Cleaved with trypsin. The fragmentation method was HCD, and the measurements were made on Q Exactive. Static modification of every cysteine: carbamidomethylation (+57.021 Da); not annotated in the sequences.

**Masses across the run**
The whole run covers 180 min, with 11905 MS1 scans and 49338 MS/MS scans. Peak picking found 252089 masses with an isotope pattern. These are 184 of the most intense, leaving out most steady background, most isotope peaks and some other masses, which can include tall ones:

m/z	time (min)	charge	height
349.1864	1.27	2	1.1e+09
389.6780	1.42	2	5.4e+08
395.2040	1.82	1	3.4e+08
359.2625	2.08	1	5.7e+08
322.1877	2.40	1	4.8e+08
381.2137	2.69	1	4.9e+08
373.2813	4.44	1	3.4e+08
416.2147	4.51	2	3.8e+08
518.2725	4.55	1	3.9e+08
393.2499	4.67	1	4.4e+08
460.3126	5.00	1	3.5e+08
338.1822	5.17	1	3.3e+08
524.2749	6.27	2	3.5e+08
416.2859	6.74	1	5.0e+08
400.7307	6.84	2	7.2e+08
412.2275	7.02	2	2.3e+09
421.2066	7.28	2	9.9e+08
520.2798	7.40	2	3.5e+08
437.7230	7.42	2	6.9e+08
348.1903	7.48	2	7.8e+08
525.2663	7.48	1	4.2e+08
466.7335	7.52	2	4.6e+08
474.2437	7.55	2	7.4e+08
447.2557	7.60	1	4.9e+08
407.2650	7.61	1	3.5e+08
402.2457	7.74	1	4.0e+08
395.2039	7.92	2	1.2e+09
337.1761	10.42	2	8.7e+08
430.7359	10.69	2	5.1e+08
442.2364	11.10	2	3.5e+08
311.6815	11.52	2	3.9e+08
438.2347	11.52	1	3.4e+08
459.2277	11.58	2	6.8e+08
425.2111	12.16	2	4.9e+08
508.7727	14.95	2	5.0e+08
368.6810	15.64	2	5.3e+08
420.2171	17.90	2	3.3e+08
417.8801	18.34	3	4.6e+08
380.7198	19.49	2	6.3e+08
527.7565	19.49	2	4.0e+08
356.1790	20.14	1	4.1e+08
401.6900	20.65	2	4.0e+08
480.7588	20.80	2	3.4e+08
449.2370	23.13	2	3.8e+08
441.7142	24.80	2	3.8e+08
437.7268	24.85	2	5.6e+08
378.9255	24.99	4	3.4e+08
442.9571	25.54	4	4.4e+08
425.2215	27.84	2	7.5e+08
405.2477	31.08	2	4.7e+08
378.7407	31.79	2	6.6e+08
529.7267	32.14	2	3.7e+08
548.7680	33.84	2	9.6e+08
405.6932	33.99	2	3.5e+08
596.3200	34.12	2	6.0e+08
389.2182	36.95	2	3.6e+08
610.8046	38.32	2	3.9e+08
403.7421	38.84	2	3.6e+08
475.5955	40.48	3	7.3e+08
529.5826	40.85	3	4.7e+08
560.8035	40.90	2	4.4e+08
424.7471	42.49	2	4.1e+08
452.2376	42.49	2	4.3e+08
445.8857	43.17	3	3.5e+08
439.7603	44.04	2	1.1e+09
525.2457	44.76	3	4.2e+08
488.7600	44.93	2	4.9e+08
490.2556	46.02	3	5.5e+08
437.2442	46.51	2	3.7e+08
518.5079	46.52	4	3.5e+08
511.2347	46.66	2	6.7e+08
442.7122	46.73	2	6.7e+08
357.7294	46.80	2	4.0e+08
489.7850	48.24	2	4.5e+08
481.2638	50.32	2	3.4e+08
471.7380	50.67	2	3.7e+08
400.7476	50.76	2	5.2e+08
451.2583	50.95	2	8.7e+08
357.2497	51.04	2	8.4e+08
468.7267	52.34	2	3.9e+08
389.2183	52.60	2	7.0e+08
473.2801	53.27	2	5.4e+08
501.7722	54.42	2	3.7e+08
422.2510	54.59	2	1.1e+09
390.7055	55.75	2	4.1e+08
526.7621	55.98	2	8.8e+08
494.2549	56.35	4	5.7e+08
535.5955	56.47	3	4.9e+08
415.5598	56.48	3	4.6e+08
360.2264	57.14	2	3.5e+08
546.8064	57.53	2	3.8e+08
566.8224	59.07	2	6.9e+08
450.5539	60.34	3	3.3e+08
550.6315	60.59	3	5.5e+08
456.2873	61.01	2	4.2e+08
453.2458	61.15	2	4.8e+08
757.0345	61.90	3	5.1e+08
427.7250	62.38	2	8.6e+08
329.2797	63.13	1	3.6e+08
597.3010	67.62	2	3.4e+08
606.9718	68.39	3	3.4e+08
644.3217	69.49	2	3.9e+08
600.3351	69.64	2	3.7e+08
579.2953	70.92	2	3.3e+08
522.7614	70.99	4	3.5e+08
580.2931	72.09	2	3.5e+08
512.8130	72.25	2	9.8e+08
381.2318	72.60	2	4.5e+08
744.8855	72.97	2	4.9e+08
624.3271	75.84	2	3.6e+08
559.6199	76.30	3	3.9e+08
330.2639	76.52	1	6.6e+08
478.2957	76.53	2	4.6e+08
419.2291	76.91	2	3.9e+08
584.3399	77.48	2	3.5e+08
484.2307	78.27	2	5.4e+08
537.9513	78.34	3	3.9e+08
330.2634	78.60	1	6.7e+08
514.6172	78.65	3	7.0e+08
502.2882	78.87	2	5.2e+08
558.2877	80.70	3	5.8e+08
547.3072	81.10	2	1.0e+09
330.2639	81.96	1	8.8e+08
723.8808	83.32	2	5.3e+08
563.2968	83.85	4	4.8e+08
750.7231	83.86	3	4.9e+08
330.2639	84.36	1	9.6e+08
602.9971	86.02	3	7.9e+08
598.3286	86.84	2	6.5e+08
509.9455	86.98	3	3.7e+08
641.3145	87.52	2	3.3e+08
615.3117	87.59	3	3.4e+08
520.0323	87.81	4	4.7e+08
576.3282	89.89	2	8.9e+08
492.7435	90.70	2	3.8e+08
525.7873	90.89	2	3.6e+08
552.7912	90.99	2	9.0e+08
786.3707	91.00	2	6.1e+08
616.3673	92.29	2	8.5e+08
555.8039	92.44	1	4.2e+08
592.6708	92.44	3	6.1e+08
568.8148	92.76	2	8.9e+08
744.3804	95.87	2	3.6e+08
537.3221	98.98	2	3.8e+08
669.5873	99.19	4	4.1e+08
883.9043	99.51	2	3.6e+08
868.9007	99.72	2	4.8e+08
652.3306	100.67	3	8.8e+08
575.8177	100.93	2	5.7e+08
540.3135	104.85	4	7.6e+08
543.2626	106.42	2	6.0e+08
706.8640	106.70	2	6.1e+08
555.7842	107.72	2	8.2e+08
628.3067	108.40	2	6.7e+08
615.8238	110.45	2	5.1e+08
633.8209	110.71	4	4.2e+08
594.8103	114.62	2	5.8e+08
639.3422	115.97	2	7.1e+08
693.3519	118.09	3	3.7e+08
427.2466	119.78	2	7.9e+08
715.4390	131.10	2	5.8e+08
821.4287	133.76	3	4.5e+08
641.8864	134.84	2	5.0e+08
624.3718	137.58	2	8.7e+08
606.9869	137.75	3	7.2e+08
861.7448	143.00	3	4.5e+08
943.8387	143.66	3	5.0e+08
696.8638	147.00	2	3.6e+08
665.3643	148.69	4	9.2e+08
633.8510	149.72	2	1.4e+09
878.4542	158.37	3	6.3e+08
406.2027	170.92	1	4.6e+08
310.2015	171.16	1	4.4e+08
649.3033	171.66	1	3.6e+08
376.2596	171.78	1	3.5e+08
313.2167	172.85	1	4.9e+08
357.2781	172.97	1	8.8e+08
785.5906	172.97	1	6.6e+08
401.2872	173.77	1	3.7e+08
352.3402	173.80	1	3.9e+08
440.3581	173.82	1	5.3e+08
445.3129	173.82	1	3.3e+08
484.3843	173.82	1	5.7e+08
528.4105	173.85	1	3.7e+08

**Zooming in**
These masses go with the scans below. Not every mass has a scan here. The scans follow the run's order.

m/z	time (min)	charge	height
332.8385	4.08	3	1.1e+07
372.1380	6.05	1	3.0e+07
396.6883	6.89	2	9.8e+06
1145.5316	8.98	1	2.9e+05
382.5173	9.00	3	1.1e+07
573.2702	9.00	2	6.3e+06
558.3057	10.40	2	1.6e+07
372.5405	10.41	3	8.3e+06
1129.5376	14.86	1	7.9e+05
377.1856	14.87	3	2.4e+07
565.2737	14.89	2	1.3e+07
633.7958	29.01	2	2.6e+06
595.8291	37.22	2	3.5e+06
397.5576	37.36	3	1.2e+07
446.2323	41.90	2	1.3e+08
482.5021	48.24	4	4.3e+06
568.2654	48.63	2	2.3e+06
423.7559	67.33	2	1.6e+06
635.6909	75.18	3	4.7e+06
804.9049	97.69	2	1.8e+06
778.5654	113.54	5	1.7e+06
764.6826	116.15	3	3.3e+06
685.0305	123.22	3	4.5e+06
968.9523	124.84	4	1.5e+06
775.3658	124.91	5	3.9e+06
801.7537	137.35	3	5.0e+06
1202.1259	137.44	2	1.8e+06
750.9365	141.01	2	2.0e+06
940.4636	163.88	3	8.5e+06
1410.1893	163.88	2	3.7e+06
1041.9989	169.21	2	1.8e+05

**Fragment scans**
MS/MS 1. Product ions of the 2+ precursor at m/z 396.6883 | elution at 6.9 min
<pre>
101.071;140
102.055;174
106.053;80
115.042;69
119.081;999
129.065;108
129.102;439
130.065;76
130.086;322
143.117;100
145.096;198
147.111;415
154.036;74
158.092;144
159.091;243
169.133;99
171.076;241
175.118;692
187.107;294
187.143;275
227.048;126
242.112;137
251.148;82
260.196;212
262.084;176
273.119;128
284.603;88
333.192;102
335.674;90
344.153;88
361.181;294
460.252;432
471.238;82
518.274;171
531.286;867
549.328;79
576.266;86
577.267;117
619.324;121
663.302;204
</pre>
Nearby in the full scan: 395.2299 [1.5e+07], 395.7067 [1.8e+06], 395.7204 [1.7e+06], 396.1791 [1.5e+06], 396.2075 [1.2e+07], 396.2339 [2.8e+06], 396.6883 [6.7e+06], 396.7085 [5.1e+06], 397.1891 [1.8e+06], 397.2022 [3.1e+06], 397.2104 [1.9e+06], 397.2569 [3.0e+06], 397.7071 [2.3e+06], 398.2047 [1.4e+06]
Ion assignments:
y1 +R	175.118
y3 +AD	361.181
y4 +V	460.252
y5 +A	531.286
b2 +TC	262.084
y1-NH3	158.092
y2-NH3	273.119
y3-NH3	344.153
Peptide candidates: {"TCAVADR": 0.95}

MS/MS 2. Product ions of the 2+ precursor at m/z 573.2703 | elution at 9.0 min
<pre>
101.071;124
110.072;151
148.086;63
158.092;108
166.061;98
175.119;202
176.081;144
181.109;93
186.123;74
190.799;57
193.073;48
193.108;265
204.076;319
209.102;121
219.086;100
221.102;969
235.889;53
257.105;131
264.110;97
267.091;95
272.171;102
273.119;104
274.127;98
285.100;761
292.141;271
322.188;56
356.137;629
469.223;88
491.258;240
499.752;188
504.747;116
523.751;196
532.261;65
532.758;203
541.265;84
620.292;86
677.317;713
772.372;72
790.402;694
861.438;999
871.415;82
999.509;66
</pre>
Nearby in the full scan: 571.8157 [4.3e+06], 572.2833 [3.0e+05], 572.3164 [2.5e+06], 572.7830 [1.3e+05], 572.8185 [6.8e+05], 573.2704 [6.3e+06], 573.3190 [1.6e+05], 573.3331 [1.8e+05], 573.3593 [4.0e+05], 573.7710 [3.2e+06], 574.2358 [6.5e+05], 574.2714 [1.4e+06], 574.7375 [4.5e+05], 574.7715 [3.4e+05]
Ion assignments:
y1 +R	175.119
y5	491.258
y6 +E	620.292
y7 +G	677.317
y8 +I	790.402
y9 +A	861.438
y10^2 +H	499.752
b2 +M(+15.99)H	285.100
b3 +A	356.137
b4 +I	469.223
y1-NH3	158.092
b2-CH4SO	221.102
b2-H2O	267.091
b3-CH4SO	292.141
a2	257.105
internal HA-CO	181.109
internal HA	209.102
internal HAI	322.188
immonium H	110.072
Peptide candidates: {"M(+15.99)HAIGETASGR": 0.99}

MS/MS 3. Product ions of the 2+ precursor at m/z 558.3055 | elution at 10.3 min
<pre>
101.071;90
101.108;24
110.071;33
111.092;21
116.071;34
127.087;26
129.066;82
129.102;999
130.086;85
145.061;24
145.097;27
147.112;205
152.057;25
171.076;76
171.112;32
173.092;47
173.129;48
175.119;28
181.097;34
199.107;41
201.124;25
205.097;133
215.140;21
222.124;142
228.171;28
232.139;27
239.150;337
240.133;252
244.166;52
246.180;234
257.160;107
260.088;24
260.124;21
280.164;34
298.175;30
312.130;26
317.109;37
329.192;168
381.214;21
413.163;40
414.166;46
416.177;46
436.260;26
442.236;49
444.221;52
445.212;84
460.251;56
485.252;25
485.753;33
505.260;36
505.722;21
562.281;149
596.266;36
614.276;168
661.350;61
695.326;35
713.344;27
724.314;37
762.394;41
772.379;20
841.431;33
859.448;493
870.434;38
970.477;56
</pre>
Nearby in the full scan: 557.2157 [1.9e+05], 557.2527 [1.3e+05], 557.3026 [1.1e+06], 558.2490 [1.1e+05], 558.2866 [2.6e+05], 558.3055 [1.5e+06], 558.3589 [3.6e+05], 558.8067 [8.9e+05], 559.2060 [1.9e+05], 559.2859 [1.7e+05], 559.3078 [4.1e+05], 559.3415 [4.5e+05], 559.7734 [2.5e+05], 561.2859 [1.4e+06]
Ion assignments:
y1 +K	147.112
y2 +V	246.180
y5 +SGD	505.260
y6 +G	562.281
y7 +V	661.350
y8 +T	762.394
y9 +P	859.448
b2 +KQ	257.160
b9	870.434
b10^2 +V	485.252
y1-H2O	129.102
y1-NH3	130.086
y2-H2O	228.171
y9-H2O	841.431
y10-NH3	970.477
b2-H2O	239.150
b2-NH3	240.133
a1	101.108
internal GS	145.061
internal PT-CO	171.112
internal TV-CO	173.129
internal PT-H2O	181.097
internal PT	199.107
internal TV	201.124
internal SGD	260.088
internal PTV-H2O	280.164
internal PTV	298.175
internal GSGD	317.109
immonium Q	101.071
Peptide candidates: {"KQPTVGSGDVK": 0.99}

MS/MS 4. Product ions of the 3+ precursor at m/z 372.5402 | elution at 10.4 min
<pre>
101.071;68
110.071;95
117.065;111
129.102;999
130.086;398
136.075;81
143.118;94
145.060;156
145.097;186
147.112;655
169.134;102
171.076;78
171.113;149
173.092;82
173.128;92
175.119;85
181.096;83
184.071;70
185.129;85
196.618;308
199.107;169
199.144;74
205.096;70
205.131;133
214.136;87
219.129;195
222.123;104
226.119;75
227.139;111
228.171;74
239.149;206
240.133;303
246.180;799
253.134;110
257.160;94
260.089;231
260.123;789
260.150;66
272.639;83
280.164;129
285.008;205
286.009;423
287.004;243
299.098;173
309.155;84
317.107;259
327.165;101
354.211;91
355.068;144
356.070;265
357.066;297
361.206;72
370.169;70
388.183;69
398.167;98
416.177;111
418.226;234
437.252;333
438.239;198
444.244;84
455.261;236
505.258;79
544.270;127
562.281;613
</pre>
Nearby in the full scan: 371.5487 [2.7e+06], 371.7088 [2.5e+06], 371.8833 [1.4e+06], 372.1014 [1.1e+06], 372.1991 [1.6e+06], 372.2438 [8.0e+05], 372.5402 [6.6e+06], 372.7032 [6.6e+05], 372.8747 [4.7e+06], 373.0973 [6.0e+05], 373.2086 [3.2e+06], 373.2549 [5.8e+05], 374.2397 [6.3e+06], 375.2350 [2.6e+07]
Same neutral mass as scan 3, in a different charge state and at about the same time. Shared peaks include scan 3's b2, y1, y2, y5 and y6.
Ion assignments:
y1 +K	147.112
y2 +V	246.180
y3 +D	361.206
y4 +G	418.226
y5 +S	505.258
y5^2	253.134
y6 +G	562.281
b2 +KQ	257.160
b3 +P	354.211
b4 +T	455.261
y1-H2O	129.102
y1-NH3	130.086
y2-H2O	228.171
y6-H2O	544.270
y6-H2O^2	272.639
b2-H2O	239.149
b2-NH3	240.133
b4-H2O	437.252
b4-NH3	438.239
b4-H2O^2	219.129
internal QPT-H2O	309.155
internal GSGD	317.107
internal QPT	327.165
immonium Q	101.071
Peptide candidates: {"KQPTVGSGDVK": 0.99}

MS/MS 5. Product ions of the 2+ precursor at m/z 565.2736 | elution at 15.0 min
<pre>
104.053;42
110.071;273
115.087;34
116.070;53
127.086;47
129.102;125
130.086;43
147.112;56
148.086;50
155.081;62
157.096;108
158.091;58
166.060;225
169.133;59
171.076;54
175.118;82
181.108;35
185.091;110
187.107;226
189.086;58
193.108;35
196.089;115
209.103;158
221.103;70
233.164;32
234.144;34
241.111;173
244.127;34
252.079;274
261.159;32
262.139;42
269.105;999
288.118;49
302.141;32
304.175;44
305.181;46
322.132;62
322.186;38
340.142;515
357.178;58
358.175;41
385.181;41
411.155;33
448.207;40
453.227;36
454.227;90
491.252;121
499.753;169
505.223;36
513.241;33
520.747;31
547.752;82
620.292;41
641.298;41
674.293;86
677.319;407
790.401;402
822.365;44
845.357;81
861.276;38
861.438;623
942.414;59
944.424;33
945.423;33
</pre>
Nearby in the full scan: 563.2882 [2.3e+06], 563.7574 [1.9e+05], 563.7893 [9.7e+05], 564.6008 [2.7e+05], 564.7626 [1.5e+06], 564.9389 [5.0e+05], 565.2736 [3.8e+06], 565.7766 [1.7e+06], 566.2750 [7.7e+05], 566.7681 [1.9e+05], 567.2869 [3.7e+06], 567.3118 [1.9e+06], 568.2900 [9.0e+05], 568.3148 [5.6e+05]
Compared with scan 2, this peptide measures about 15.99 Da lighter. Shared peaks include scan 2's y1, y5, y6, y7, y8, y9 and y10^2. Shifted by that mass: scan 2's b2 to 269.105, b3 to 340.142, b4 to 453.227.
Ion assignments:
y1 +R	175.118
y5	491.252
y6 +E	620.292
y7 +G	677.319
y8 +I	790.401
y9 +A	861.438
y10^2 +H	499.753
b2 +MH	269.105
b3 +A	340.142
b4 +I	453.227
y1-NH3	158.091
y3-NH3	302.141
b3-H2O	322.132
a2	241.111
internal HA-CO	181.108
internal HA	209.103
internal GET	288.118
internal HAI	322.186
immonium M	104.053
immonium H	110.071
Peptide candidates: {"MHAIGETASGR": 0.99}

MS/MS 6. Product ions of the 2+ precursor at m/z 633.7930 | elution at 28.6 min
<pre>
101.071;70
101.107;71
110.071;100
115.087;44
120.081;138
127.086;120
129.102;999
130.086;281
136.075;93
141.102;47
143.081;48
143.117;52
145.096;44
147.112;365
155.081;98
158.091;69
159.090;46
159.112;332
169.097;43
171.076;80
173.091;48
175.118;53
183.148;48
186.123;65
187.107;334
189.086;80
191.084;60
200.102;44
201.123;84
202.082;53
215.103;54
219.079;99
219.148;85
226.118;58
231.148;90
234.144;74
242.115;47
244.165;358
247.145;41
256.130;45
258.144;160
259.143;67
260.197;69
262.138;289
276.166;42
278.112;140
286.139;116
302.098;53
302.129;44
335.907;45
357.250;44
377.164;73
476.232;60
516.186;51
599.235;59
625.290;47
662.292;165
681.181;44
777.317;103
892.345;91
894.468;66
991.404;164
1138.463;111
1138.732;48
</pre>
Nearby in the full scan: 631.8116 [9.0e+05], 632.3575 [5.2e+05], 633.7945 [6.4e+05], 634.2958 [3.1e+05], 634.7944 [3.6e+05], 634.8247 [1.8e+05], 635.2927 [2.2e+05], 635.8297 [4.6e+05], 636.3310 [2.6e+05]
Ion assignments:
y1 +K	147.112
y2 +D	262.138
y3 +D	377.164
y4 +V	476.232
y6 +GE	662.292
y7 +D	777.317
y8 +D	892.345
y9 +V	991.404
y10 +F	1138.463
b2 +KF	276.166
y1-H2O	129.102
y1-NH3	130.086
b2-NH3	259.143
a1	101.107
internal GEV	286.139
internal DGE	302.098
immonium F	120.081
Peptide candidates: {"KFVDDGEVDDK": 0.99}

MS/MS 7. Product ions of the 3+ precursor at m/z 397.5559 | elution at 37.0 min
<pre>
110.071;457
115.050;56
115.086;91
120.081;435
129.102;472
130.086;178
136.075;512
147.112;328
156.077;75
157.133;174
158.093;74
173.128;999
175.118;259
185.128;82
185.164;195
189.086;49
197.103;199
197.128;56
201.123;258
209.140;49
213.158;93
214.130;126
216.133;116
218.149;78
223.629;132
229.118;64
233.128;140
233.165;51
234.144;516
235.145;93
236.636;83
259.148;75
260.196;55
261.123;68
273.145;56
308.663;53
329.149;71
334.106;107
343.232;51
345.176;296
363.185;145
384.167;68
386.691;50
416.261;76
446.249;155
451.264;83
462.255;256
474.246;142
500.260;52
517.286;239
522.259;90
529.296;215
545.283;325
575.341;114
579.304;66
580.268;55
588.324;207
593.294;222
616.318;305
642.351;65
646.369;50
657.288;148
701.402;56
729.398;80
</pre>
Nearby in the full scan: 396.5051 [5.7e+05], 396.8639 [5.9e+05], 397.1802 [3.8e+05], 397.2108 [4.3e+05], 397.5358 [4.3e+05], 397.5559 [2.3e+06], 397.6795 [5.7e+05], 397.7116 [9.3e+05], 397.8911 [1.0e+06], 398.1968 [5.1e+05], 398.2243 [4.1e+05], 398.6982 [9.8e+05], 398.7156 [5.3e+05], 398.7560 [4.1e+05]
Ion assignments:
y1 +K	147.112
y2 +S	234.144
y3 +E	363.185
y4 +V	462.255
y5 +L	575.341
y6 +A	646.369
b2 +GR	214.130
b4 +PY	474.246
b5 +A	545.283
b5^2	273.145
b6 +A	616.318
b6^2	308.663
b7 +L	729.398
y1-H2O	129.102
y1-NH3	130.086
y2-H2O	216.133
y3-H2O	345.176
b2-NH3	197.103
a4	446.249
a5	517.286
a6	588.324
immonium Y	136.075
Peptide candidates: {"GRPYAALVESK": 0.99}

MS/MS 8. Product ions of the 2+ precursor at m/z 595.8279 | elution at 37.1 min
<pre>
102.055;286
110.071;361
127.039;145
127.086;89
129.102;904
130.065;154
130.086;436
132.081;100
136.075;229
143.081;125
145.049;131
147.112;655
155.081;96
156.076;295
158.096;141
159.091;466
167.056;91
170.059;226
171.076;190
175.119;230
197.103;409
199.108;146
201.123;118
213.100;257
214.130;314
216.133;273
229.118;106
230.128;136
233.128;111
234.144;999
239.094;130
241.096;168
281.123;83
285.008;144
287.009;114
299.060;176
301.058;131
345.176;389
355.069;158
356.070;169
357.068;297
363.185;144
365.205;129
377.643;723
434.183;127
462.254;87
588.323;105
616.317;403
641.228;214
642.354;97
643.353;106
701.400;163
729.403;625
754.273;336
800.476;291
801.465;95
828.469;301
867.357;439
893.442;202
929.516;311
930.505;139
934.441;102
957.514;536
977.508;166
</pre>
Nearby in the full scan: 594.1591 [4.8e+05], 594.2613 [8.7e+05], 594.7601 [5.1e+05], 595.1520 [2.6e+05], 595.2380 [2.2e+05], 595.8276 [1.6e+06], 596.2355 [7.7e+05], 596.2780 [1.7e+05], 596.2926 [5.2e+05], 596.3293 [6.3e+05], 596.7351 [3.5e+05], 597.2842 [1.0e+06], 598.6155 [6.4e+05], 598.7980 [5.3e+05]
The same neutral mass as scan 7, at another charge and at about the same time. Shared peaks include scan 7's b2, b6, b7, y1, y2, y3 and y4.
Ion assignments:
y1 +K	147.112
y2 +S	234.144
y3 +E	363.185
y4 +V	462.254
b2 +GR	214.130
b6	616.317
b7 +L	729.403
b7^2	365.205
b8 +V	828.469
b9 +E	957.514
y1-H2O	129.102
y1-NH3	130.086
y2-H2O	216.133
y3-H2O	345.176
b2-NH3	197.103
a6	588.323
a8	800.476
a9	929.516
immonium E	102.055
immonium Y	136.075
Peptide candidates: {"GRPYAALVESK": 0.99}

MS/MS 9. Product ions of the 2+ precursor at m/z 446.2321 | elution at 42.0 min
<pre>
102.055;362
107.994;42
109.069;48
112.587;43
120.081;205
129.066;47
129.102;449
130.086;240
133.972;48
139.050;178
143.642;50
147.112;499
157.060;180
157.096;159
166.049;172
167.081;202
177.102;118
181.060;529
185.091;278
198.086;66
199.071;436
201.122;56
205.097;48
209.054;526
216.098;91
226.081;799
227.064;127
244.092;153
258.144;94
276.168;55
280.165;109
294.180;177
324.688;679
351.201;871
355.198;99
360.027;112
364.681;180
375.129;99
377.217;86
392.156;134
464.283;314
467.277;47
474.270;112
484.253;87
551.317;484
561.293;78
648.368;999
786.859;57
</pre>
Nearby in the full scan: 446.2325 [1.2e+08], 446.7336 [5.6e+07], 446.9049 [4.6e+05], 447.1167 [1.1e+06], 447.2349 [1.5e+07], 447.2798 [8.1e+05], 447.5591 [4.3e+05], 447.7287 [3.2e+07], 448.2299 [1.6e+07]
Ion assignments:
y1 +K	147.112
y2 +F	294.180
y3 +G	351.201
y4 +I	464.283
y5 +S	551.317
y6 +P	648.368
y6^2	324.688
b2 +EN	244.092
y1-H2O	129.102
y1-NH3	130.086
y2-H2O	276.168
b2-H2O	226.081
b2-NH3	227.064
a1	102.055
a2	216.098
internal PS-CO	157.096
internal PS-H2O	167.081
internal GF-CO	177.102
internal PS	185.091
internal SI	201.122
internal GF	205.097
internal SIG	258.144
internal PSIG	355.198
immonium F	120.081
Peptide candidates: {"ENPSIGFK": 0.99}

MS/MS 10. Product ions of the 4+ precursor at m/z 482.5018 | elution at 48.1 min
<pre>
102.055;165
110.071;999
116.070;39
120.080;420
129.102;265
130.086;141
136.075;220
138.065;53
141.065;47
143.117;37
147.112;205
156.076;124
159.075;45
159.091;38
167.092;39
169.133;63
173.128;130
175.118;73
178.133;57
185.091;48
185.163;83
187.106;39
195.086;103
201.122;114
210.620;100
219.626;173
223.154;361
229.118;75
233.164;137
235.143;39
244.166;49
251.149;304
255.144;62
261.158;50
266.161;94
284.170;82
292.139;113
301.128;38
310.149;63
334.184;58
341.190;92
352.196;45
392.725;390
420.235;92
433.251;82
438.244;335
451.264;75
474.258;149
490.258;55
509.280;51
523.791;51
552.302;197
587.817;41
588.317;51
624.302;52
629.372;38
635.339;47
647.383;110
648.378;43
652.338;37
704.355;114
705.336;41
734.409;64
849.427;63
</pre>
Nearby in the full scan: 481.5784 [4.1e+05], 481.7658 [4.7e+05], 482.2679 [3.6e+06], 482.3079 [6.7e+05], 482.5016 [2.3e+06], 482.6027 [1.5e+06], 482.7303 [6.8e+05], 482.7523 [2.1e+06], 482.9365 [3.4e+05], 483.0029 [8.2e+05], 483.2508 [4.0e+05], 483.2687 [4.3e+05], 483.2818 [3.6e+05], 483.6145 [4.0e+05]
Ion assignments:
y1 +K	147.112
y2 +H	284.170
y3 +G	341.190
y4 +P	438.244
y4^2	219.626
y5 +A	509.280
y5^2	255.144
y6 +D	624.302
b2 +HI	251.149
b3 +T	352.196
b4 +V	451.264
b6 +PV	647.383
b7^2 +H	392.725
b8^2 +Y	474.258
b9^2 +V	523.791
b10^2 +G	552.302
b11^2 +A	587.817
b12^2 +E	652.338
y1-H2O	129.102
y1-NH3	130.086
y2-H2O	266.161
y4-H2O	420.235
b3-H2O	334.184
b4-H2O	433.251
b6-H2O	629.372
a2	223.154
internal GH-CO	167.092
internal TV-CO	173.128
internal GH	195.086
internal TV	201.122
internal PGH	292.139
internal HY	301.128
immonium E	102.055
immonium H	110.071
immonium Y	136.075
b11^2 M+1	588.317
Peptide candidates: {"HITVPVHYVGAEDAPGHK": 0.99}

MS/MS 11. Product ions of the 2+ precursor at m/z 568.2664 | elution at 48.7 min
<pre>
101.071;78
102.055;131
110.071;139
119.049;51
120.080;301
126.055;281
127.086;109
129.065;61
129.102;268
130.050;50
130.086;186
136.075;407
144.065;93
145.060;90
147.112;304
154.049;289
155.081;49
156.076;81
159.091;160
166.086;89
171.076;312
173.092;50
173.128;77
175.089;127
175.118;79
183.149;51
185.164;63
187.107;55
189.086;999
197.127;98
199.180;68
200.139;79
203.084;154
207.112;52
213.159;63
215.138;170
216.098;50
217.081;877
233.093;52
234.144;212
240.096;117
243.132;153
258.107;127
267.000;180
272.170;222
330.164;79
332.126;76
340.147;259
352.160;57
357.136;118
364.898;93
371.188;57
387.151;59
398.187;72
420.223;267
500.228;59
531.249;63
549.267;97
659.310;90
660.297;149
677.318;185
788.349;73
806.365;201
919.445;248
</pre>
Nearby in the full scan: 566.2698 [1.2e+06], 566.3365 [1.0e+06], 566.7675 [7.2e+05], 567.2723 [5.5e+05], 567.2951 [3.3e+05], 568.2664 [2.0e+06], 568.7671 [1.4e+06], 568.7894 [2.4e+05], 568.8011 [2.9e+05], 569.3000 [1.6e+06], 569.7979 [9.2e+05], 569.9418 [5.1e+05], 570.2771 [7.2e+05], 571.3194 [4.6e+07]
Ion assignments:
y1 +K	147.112
y2 +S	234.144
y3 +W	420.223
y4 +E	549.267
y5 +Q	677.318
y6 +E	806.365
y7 +L	919.445
b2 +SE	217.081
b3 +L	330.164
y1-H2O	129.102
y1-NH3	130.086
y4-H2O	531.249
y5-H2O	659.310
y5-NH3	660.297
y6-H2O	788.349
a2	189.086
internal EL-CO	215.138
internal EQ-H2O	240.096
internal EL	243.132
internal EQ	258.107
internal LEQ	371.188
internal EQE	387.151
immonium Q	101.071
immonium E	102.055
immonium W	159.091
Peptide candidates: {"SELEQEWSK": 0.99}

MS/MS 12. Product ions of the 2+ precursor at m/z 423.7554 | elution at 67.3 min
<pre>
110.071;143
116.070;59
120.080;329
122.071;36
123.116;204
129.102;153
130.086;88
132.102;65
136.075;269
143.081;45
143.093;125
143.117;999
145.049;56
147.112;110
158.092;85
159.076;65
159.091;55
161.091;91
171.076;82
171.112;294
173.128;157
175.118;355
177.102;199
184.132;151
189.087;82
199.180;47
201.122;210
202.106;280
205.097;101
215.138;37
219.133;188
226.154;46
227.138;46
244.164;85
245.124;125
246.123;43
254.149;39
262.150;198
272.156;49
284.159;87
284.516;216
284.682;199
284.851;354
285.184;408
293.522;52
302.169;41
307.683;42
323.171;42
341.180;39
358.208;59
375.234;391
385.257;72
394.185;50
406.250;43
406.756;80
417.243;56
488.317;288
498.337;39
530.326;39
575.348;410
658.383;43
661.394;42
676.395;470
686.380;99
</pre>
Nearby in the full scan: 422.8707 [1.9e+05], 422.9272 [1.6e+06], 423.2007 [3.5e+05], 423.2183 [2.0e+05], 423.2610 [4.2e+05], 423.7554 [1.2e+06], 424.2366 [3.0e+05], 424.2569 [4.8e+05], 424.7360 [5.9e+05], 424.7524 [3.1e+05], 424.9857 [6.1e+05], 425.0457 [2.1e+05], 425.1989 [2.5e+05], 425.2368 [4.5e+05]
Ion assignments:
y1 +R	175.118
y2 +S	262.150
y3 +I	375.234
y4 +L	488.317
y5 +S	575.348
y6 +T	676.395
b2 +GL	171.112
b3 +T	272.156
y1-NH3	158.092
y2-NH3	245.124
y3-NH3	358.208
y6-H2O	658.383
b3-H2O	254.149
b4-H2O	341.180
a2	143.117
a3	244.164
internal TS-CO	161.091
internal TS-H2O	171.076
internal SL-CO	173.128
internal TS	189.087
internal SL	201.122
internal LT	215.138
internal LTS-H2O	284.159
internal LTS	302.169
Peptide candidates: {"GLTSLISR": 0.95}

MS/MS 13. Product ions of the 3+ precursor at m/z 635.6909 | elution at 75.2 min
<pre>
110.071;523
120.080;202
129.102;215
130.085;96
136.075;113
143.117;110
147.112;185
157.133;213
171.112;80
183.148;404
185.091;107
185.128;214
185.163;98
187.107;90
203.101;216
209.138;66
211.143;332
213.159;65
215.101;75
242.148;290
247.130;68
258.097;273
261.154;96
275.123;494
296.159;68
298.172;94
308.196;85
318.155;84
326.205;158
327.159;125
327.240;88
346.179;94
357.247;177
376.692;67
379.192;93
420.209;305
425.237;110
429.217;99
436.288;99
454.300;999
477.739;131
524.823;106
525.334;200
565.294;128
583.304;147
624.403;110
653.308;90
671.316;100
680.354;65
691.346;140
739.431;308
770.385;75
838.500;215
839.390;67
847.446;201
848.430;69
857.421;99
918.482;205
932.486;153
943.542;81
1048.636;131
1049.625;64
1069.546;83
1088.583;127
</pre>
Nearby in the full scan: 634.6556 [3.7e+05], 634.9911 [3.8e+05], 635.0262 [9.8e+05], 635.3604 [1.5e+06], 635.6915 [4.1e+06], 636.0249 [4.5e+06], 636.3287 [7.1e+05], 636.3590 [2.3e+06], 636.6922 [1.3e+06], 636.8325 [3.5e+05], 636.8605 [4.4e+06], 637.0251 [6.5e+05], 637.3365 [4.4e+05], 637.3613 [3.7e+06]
Ion assignments: none
Peptide candidates: no peptide assigned

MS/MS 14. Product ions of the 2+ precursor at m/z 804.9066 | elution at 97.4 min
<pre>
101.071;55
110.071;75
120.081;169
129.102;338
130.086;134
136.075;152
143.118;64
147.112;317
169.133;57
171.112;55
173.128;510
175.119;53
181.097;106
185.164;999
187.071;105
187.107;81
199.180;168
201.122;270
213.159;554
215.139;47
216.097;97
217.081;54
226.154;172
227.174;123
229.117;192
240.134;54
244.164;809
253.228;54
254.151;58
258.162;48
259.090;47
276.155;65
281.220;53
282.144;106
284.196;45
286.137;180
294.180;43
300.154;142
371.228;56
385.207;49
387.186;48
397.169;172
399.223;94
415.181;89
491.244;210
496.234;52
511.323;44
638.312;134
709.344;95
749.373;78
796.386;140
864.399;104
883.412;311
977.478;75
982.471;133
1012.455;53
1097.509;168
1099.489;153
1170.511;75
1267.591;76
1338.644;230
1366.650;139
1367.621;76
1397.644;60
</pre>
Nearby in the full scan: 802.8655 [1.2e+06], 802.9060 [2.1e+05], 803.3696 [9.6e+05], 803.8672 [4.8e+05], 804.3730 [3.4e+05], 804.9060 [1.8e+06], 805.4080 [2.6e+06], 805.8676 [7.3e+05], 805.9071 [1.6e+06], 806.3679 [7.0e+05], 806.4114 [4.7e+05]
Ion assignments:
y1 +K	147.112
y2 +E	276.155
y4 +SQ	491.244
y5 +F	638.312
y6 +A	709.344
y7 +S	796.386
y8 +S	883.412
y10 +DV	1097.509
b2 +IV	213.159
b4 +EG	399.223
y1-H2O	129.102
y1-NH3	130.086
y3-NH3	387.186
a2	185.164
a4	371.228
internal EGL-H2O	282.144
internal VEG	286.137
internal EGL	300.154
internal GLDV	385.207
internal EGLD	415.181
immonium Q	101.071
immonium F	120.081
Peptide candidates: {"IVEGLDVSSAFSQEK": 0.99}

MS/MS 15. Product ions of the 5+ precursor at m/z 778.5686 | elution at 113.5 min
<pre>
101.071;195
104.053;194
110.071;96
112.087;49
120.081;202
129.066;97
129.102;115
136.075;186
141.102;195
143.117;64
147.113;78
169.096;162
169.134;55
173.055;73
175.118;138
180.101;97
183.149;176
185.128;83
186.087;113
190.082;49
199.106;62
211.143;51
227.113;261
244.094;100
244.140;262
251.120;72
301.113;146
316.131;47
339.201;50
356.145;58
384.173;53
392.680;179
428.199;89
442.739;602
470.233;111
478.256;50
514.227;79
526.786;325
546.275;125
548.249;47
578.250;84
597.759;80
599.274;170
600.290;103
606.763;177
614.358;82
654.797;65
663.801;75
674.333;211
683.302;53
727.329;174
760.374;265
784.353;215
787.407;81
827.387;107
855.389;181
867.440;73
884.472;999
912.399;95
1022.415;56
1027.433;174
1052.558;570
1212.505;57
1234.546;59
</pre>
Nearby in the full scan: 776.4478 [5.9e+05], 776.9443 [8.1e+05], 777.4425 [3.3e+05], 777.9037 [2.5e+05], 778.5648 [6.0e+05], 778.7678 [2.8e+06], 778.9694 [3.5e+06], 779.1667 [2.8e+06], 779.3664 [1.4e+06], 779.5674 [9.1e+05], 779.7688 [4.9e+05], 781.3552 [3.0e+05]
Ion assignments:
y1 +R	175.118
y4 +FSH	546.275
y5 +Q	674.333
y6 +I	787.407
y7 +P	884.472
y7^2	442.739
y8^2 +A	478.256
y9 +P	1052.558
y9^2	526.786
y10^2 +M(+15.99)	600.290
b2 +SR	244.140
b4 +PE	470.233
b5 +E	599.274
b6 +Q	727.329
b7 +G	784.353
b7^2	392.680
b8 +A	855.389
b8^2	428.199
b9 +G	912.399
b10 +D	1027.433
b10^2	514.227
b11^2 +Q	578.250
b12 +G	1212.505
b12^2	606.763
y7-NH3	867.440
b2-NH3	227.113
b7-NH3^2	384.173
b12-H2O^2	597.759
b13-NH3^2	654.797
internal GA	129.066
internal PA-CO	141.102
internal PA	169.096
internal GD	173.055
internal PI-CO	183.149
internal QG	186.087
internal PI	211.143
internal GDQ	301.113
internal M(+15.99)PA	316.131
internal PIQ	339.201
internal PEE	356.145
immonium Q	101.071
immonium M	104.053
immonium H	110.071
immonium R-NH3	112.087
immonium F	120.081
immonium Y	136.075
Peptide candidates: {"SRPEEQGAGDQGLMFGYATHETDVLM(+15.99)PAPIQFSHR": 0.70, "SRPEEQGAGDQGLM(+15.99)FGYATHETDVLMPAPIQFSHR": 0.25}
Too few site-determining ions to place the modification firmly.

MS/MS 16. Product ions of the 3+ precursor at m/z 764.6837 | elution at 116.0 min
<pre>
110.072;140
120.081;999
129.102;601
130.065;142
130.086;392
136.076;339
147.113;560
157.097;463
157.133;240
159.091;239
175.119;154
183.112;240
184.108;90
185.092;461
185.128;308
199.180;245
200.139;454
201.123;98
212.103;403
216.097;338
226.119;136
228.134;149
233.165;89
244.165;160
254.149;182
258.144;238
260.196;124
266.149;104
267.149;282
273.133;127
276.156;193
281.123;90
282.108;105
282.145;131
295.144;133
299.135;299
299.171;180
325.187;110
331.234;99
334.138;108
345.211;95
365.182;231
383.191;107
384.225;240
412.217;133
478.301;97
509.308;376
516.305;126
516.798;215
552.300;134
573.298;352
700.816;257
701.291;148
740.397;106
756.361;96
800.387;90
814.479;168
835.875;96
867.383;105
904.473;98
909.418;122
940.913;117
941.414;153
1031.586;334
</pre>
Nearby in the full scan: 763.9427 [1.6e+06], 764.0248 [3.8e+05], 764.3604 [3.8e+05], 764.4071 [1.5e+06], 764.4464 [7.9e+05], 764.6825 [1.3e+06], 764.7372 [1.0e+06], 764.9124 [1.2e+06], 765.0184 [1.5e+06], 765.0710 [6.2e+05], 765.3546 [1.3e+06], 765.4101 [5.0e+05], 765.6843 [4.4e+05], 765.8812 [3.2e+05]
Ion assignments:
y1 +K	147.113
y2 +E	276.156
y4 +YL	552.300
y11^2	700.816
y14^2 +FAD	867.383
y15^2 +F	940.913
b2 +SP	185.092
b3 +N	299.135
b4 +I	412.217
y1-H2O	129.102
y1-NH3	130.086
y2-H2O	258.144
b3-H2O	281.123
b3-NH3	282.108
a2	157.097
a4	384.225
internal PNI	325.187
internal FAD	334.138
immonium F	120.081
immonium Y	136.076
y15^2 M+1	941.414
Peptide candidates: {"SPNIFFADVM(+15.99)DKEDDYLEK": 0.90}

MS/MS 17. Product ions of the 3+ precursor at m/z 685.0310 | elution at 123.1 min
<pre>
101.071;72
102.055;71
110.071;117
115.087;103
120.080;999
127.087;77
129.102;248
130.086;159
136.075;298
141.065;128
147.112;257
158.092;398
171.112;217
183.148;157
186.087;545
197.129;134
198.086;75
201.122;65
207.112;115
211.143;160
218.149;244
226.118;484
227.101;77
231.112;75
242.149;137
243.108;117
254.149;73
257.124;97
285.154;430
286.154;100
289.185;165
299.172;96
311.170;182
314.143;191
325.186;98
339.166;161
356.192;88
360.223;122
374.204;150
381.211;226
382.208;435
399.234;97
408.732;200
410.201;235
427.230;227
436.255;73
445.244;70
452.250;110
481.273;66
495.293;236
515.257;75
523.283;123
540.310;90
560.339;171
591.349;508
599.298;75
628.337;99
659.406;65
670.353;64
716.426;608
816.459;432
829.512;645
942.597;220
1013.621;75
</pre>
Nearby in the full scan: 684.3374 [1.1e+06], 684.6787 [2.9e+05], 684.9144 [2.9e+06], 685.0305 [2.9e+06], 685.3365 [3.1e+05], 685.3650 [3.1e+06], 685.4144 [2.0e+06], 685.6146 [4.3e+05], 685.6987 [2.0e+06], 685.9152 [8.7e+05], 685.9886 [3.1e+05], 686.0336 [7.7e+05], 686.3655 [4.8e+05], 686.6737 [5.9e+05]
Ion assignments:
y1 +K	147.112
y2 +A	218.149
y3 +Y	381.211
y5 +PI	591.349
y7 +PQ	816.459
y7^2	408.732
b2 +NA	186.087
b3 +V	285.154
y1-H2O	129.102
y1-NH3	130.086
y2-NH3	201.122
b5-H2O	515.257
b6-H2O	628.337
a2	158.092
internal GAGA	257.124
internal PIY	374.204
internal PQPI	436.255
internal PIYA	445.244
internal PQPIYA	670.353
immonium Q	101.071
immonium F	120.080
immonium Y	136.075
Peptide candidates: {"NAVFTITGAGASFPQPIYAK": 0.90}
Probable second peptide in the scan: LGANAILGVSLAAAK (2+, m/z 684.91): b2 171.112, b3 242.149, y3 289.185, b4 356.192, y4 360.223, b5 427.230, b6 540.310, y6 560.339, y7 659.406, y8 716.426, y9 829.512, y10 942.597

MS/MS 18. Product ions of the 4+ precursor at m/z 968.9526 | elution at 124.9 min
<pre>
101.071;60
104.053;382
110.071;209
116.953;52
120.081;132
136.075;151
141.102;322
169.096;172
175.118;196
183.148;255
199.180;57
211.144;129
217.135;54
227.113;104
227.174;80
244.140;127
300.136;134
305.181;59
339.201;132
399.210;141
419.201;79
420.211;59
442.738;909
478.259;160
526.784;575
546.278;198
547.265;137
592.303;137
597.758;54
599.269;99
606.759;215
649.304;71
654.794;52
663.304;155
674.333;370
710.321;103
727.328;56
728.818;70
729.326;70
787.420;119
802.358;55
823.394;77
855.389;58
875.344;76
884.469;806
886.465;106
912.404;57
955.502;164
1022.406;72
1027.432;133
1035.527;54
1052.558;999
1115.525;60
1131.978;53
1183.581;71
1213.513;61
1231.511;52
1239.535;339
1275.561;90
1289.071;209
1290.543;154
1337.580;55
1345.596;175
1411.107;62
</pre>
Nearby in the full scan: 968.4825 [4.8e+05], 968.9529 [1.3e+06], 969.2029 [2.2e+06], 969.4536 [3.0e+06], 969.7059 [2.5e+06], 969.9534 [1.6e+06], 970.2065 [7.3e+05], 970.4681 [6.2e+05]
Ion assignments:
y1 +R	175.118
y3 +SH	399.210
y4 +F	546.278
y5 +Q	674.333
y6 +I	787.420
y7 +P	884.469
y7^2	442.738
y8 +A	955.502
y8^2	478.259
y9 +P	1052.558
y9^2	526.784
y10 +M	1183.581
y10^2	592.303
b2 +SR	244.140
b5 +PEE	599.269
b5^2	300.136
b6 +Q	727.328
b8 +GA	855.389
b9 +G	912.404
b10 +D	1027.432
b12^2 +QG	606.759
b13^2 +L	663.304
b14^2 +M	728.818
b15^2 +F	802.358
b23^2	1239.535
b24^2 +V	1289.071
b25^2 +L	1345.596
b26^2 +M	1411.107
y9-NH3	1035.527
b2-NH3	227.113
b6-NH3	710.321
b8-H2O^2	419.201
b12-H2O^2	597.758
b13-NH3^2	654.794
internal PA-CO	141.102
internal PA	169.096
internal PI-CO	183.148
internal PI	211.144
internal PIQ	339.201
immonium Q	101.071
immonium M	104.053
immonium H	110.071
immonium F	120.081
immonium Y	136.075
b14^2 M+1	729.326
Peptide candidates: {"SRPEEQGAGDQGLMFGYATHETDVLMPAPIQFSHR": 0.99}

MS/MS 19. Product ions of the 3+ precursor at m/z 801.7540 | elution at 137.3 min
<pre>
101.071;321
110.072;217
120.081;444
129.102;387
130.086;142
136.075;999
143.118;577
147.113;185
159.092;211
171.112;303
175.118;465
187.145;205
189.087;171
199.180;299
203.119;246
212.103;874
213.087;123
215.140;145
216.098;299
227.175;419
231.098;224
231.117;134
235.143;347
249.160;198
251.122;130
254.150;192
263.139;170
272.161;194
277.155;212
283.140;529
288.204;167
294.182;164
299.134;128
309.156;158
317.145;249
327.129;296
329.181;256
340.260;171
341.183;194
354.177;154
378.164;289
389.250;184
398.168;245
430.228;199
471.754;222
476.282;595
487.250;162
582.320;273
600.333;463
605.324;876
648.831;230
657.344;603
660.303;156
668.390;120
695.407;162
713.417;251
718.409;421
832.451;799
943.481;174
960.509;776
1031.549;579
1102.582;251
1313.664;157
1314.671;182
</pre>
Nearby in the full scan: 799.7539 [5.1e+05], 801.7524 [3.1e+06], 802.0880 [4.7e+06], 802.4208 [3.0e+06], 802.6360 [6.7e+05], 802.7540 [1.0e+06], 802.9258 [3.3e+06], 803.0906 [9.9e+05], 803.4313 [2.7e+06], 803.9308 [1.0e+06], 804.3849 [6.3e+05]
Ion assignments:
y1 +R	175.118
y2 +L	288.204
y3 +T	389.250
y4 +S	476.282
y5 +E	605.324
y6 +L	718.409
y7 +N	832.451
y8 +Q	960.509
y9 +A	1031.549
y10 +A	1102.582
y12^2 +PN	657.344
b2 +GI	171.112
b3 +T	272.161
b5 +SQ	487.250
b6 +L	600.333
b7 +I	713.417
y8-NH3	943.481
y8-H2O^2	471.754
y12-NH3^2	648.831
b3-H2O	254.150
b4-H2O	341.183
b6-H2O	582.320
b7-H2O	695.407
a2	143.118
internal IT-CO	187.145
internal TS	189.087
internal LI-CO	199.180
internal PN	212.103
internal DP	213.087
internal IT	215.140
internal SQ	216.098
internal LI	227.175
internal YV-CO	235.143
internal IY-CO	249.160
internal YV	263.139
internal IY	277.155
internal PNA	283.140
internal TSQ-H2O	299.134
internal TSQ	317.145
internal DPN	327.129
internal SQL	329.181
internal PNAA	354.177
internal YVD	378.164
internal DPNA	398.168
internal ITSQ	430.228
immonium Q	101.071
immonium Y	136.075
Peptide candidates: {"GITSQLIYVDPNAAQNLESTLR": 0.99}

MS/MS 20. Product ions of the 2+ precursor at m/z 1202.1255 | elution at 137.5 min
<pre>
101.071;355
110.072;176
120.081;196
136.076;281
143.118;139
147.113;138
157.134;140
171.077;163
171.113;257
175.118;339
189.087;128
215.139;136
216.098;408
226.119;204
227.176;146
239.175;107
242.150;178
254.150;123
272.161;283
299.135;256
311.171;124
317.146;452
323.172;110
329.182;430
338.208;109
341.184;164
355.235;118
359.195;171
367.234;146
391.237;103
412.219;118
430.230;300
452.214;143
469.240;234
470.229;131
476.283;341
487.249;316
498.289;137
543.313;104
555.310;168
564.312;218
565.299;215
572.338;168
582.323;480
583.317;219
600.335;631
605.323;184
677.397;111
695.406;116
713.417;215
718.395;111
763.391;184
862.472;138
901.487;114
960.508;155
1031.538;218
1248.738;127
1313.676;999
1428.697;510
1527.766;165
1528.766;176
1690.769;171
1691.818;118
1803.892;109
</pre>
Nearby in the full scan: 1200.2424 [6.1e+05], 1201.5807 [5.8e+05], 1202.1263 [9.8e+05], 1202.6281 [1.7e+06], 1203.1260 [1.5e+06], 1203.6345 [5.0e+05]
Same neutral mass as scan 19, in a different charge state and at about the same time. The peaks in common include scan 19's b6, b7, y1, y4, y5, y6, y8 and y9.
Ion assignments:
y1 +R	175.118
y4 +STL	476.283
y5 +E	605.323
y6 +L	718.395
y8 +QN	960.508
y9 +A	1031.538
y12 +PNA	1313.676
y13 +D	1428.697
y14 +V	1527.766
y16 +IY	1803.892
b2 +GI	171.113
b3 +T	272.161
b4 +S	359.195
b5 +Q	487.249
b6 +L	600.335
b7 +I	713.417
b3-H2O	254.150
b4-H2O	341.184
b5-H2O	469.240
b5-NH3	470.229
b6-H2O	582.323
b6-NH3	583.317
b7-H2O	695.406
a2	143.118
a6	572.338
internal TS-H2O	171.077
internal TS	189.087
internal IT	215.139
internal SQ	216.098
internal LI	227.176
internal QL	242.150
internal TSQ-H2O	299.135
internal SQL-H2O	311.171
internal TSQ	317.146
internal SQL	329.182
internal QLI	355.235
internal ITSQ	430.230
immonium Q	101.071
immonium Y	136.076
y14 M+1	1528.766
Peptide candidates: {"GITSQLIYVDPNAAQNLESTLR": 0.99}

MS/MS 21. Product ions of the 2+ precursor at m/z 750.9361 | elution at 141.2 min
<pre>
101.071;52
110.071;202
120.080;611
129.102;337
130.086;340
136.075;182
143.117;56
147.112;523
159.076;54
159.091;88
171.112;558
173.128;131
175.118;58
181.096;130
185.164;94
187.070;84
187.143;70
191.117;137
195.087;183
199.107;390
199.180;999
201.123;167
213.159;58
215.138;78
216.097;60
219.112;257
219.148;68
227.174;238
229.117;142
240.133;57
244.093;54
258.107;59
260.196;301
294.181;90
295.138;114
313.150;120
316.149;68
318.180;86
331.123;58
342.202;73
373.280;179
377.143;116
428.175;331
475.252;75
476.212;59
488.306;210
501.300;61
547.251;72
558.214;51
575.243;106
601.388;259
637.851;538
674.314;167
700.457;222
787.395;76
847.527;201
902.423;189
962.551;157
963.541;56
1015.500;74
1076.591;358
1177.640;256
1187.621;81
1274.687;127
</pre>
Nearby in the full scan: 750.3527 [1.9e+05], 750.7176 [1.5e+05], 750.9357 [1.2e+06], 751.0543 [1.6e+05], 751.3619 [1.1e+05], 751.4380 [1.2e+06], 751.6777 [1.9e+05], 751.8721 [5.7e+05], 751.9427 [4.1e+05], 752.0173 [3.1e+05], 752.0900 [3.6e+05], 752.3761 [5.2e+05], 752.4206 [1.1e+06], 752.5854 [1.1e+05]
Ion assignments: none
Peptide candidates: unidentified

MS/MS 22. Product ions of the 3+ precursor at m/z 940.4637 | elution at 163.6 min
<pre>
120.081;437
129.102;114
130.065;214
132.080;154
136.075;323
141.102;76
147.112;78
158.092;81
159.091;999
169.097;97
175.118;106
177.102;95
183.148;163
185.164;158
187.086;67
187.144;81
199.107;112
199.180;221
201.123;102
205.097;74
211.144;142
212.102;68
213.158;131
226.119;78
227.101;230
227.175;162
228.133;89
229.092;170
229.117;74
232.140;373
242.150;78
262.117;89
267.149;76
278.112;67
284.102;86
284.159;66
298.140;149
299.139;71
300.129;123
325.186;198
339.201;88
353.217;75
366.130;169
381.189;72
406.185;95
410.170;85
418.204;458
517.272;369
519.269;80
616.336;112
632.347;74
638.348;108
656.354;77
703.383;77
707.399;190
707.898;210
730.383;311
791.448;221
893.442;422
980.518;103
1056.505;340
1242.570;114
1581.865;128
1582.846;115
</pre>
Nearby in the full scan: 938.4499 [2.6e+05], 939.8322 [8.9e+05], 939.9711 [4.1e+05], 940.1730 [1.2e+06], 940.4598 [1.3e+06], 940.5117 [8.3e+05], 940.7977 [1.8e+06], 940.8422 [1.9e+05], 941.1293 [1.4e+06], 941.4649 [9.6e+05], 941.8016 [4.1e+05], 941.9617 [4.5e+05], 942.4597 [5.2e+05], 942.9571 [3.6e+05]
Ion assignments:
y1 +R	175.118
y2 +G	232.140
y4 +GE	418.204
y5 +V	517.272
y6 +V	616.336
y7 +N	730.383
y8 +Y	893.442
y9 +Y	1056.505
y10 +W	1242.570
b2 +LL	227.175
b7	656.354
y1-NH3	158.092
b4-H2O	353.217
b7-H2O	638.348
a2	199.180
internal PI-CO	183.148
internal EP-CO	199.107
internal PI	211.144
internal NP	212.102
internal EP	227.101
internal IN	228.133
internal YN	278.112
internal PEA	298.140
internal PIN	325.186
immonium Y	136.075
immonium W	159.091
Peptide candidates: {"LLGSVGEPINPEAWNWYYNVVGEGR": 0.90}

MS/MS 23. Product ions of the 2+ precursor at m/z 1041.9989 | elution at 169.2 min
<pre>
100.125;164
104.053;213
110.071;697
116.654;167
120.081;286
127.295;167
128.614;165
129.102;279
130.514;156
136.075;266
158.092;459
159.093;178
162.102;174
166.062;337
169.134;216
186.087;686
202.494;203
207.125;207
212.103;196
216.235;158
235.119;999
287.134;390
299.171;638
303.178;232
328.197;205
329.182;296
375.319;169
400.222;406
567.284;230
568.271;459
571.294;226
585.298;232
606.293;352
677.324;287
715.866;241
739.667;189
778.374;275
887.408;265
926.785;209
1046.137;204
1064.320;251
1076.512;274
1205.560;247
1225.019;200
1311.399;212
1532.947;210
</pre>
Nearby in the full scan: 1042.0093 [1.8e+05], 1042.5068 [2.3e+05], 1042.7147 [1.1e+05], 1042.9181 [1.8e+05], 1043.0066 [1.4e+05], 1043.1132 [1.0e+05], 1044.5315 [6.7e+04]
Ion assignments:
y5	606.293
y6 +A	677.324
y7 +T	778.374
b2 +NA	186.087
b3 +L	299.171
b4 +T	400.222
b6 +NA	585.298
y1-H2O	129.102
y3-H2O	328.197
y3-NH3	329.182
b6-H2O	567.284
b6-NH3	568.271
a2	158.092
internal TNA	287.134
immonium M	104.053
immonium Y	136.075
Peptide candidates: {"NALTNAMYQAVQTAMEQAK": 0.90}

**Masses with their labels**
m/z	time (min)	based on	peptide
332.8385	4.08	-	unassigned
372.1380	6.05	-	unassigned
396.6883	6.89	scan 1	TCAVADR
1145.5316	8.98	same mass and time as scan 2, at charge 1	M(+15.99)HAIGETASGR
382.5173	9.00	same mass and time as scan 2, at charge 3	M(+15.99)HAIGETASGR
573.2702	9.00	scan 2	M(+15.99)HAIGETASGR
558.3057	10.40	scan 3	KQPTVGSGDVK
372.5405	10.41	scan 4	KQPTVGSGDVK
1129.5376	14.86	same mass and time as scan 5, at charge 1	MHAIGETASGR
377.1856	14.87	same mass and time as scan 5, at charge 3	MHAIGETASGR
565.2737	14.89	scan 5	MHAIGETASGR
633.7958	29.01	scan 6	KFVDDGEVDDK
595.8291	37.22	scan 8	GRPYAALVESK
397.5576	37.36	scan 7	GRPYAALVESK
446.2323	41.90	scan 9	ENPSIGFK
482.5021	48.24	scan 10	HITVPVHYVGAEDAPGHK
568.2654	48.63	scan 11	SELEQEWSK
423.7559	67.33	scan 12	GLTSLISR
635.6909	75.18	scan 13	unassigned
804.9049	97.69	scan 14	IVEGLDVSSAFSQEK
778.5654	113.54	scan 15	SRPEEQGAGDQGLMFGYATHETDVLM(+15.99)PAPIQFSHR (site uncertain)
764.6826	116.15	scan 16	SPNIFFADVM(+15.99)DKEDDYLEK
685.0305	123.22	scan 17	NAVFTITGAGASFPQPIYAK
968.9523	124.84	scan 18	SRPEEQGAGDQGLMFGYATHETDVLMPAPIQFSHR
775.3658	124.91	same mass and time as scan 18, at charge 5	SRPEEQGAGDQGLMFGYATHETDVLMPAPIQFSHR
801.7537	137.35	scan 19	GITSQLIYVDPNAAQNLESTLR
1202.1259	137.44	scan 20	GITSQLIYVDPNAAQNLESTLR
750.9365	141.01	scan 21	unassigned
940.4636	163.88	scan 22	LLGSVGEPINPEAWNWYYNVVGEGR
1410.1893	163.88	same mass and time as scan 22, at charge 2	LLGSVGEPINPEAWNWYYNVVGEGR
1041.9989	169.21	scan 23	NALTNAMYQAVQTAMEQAK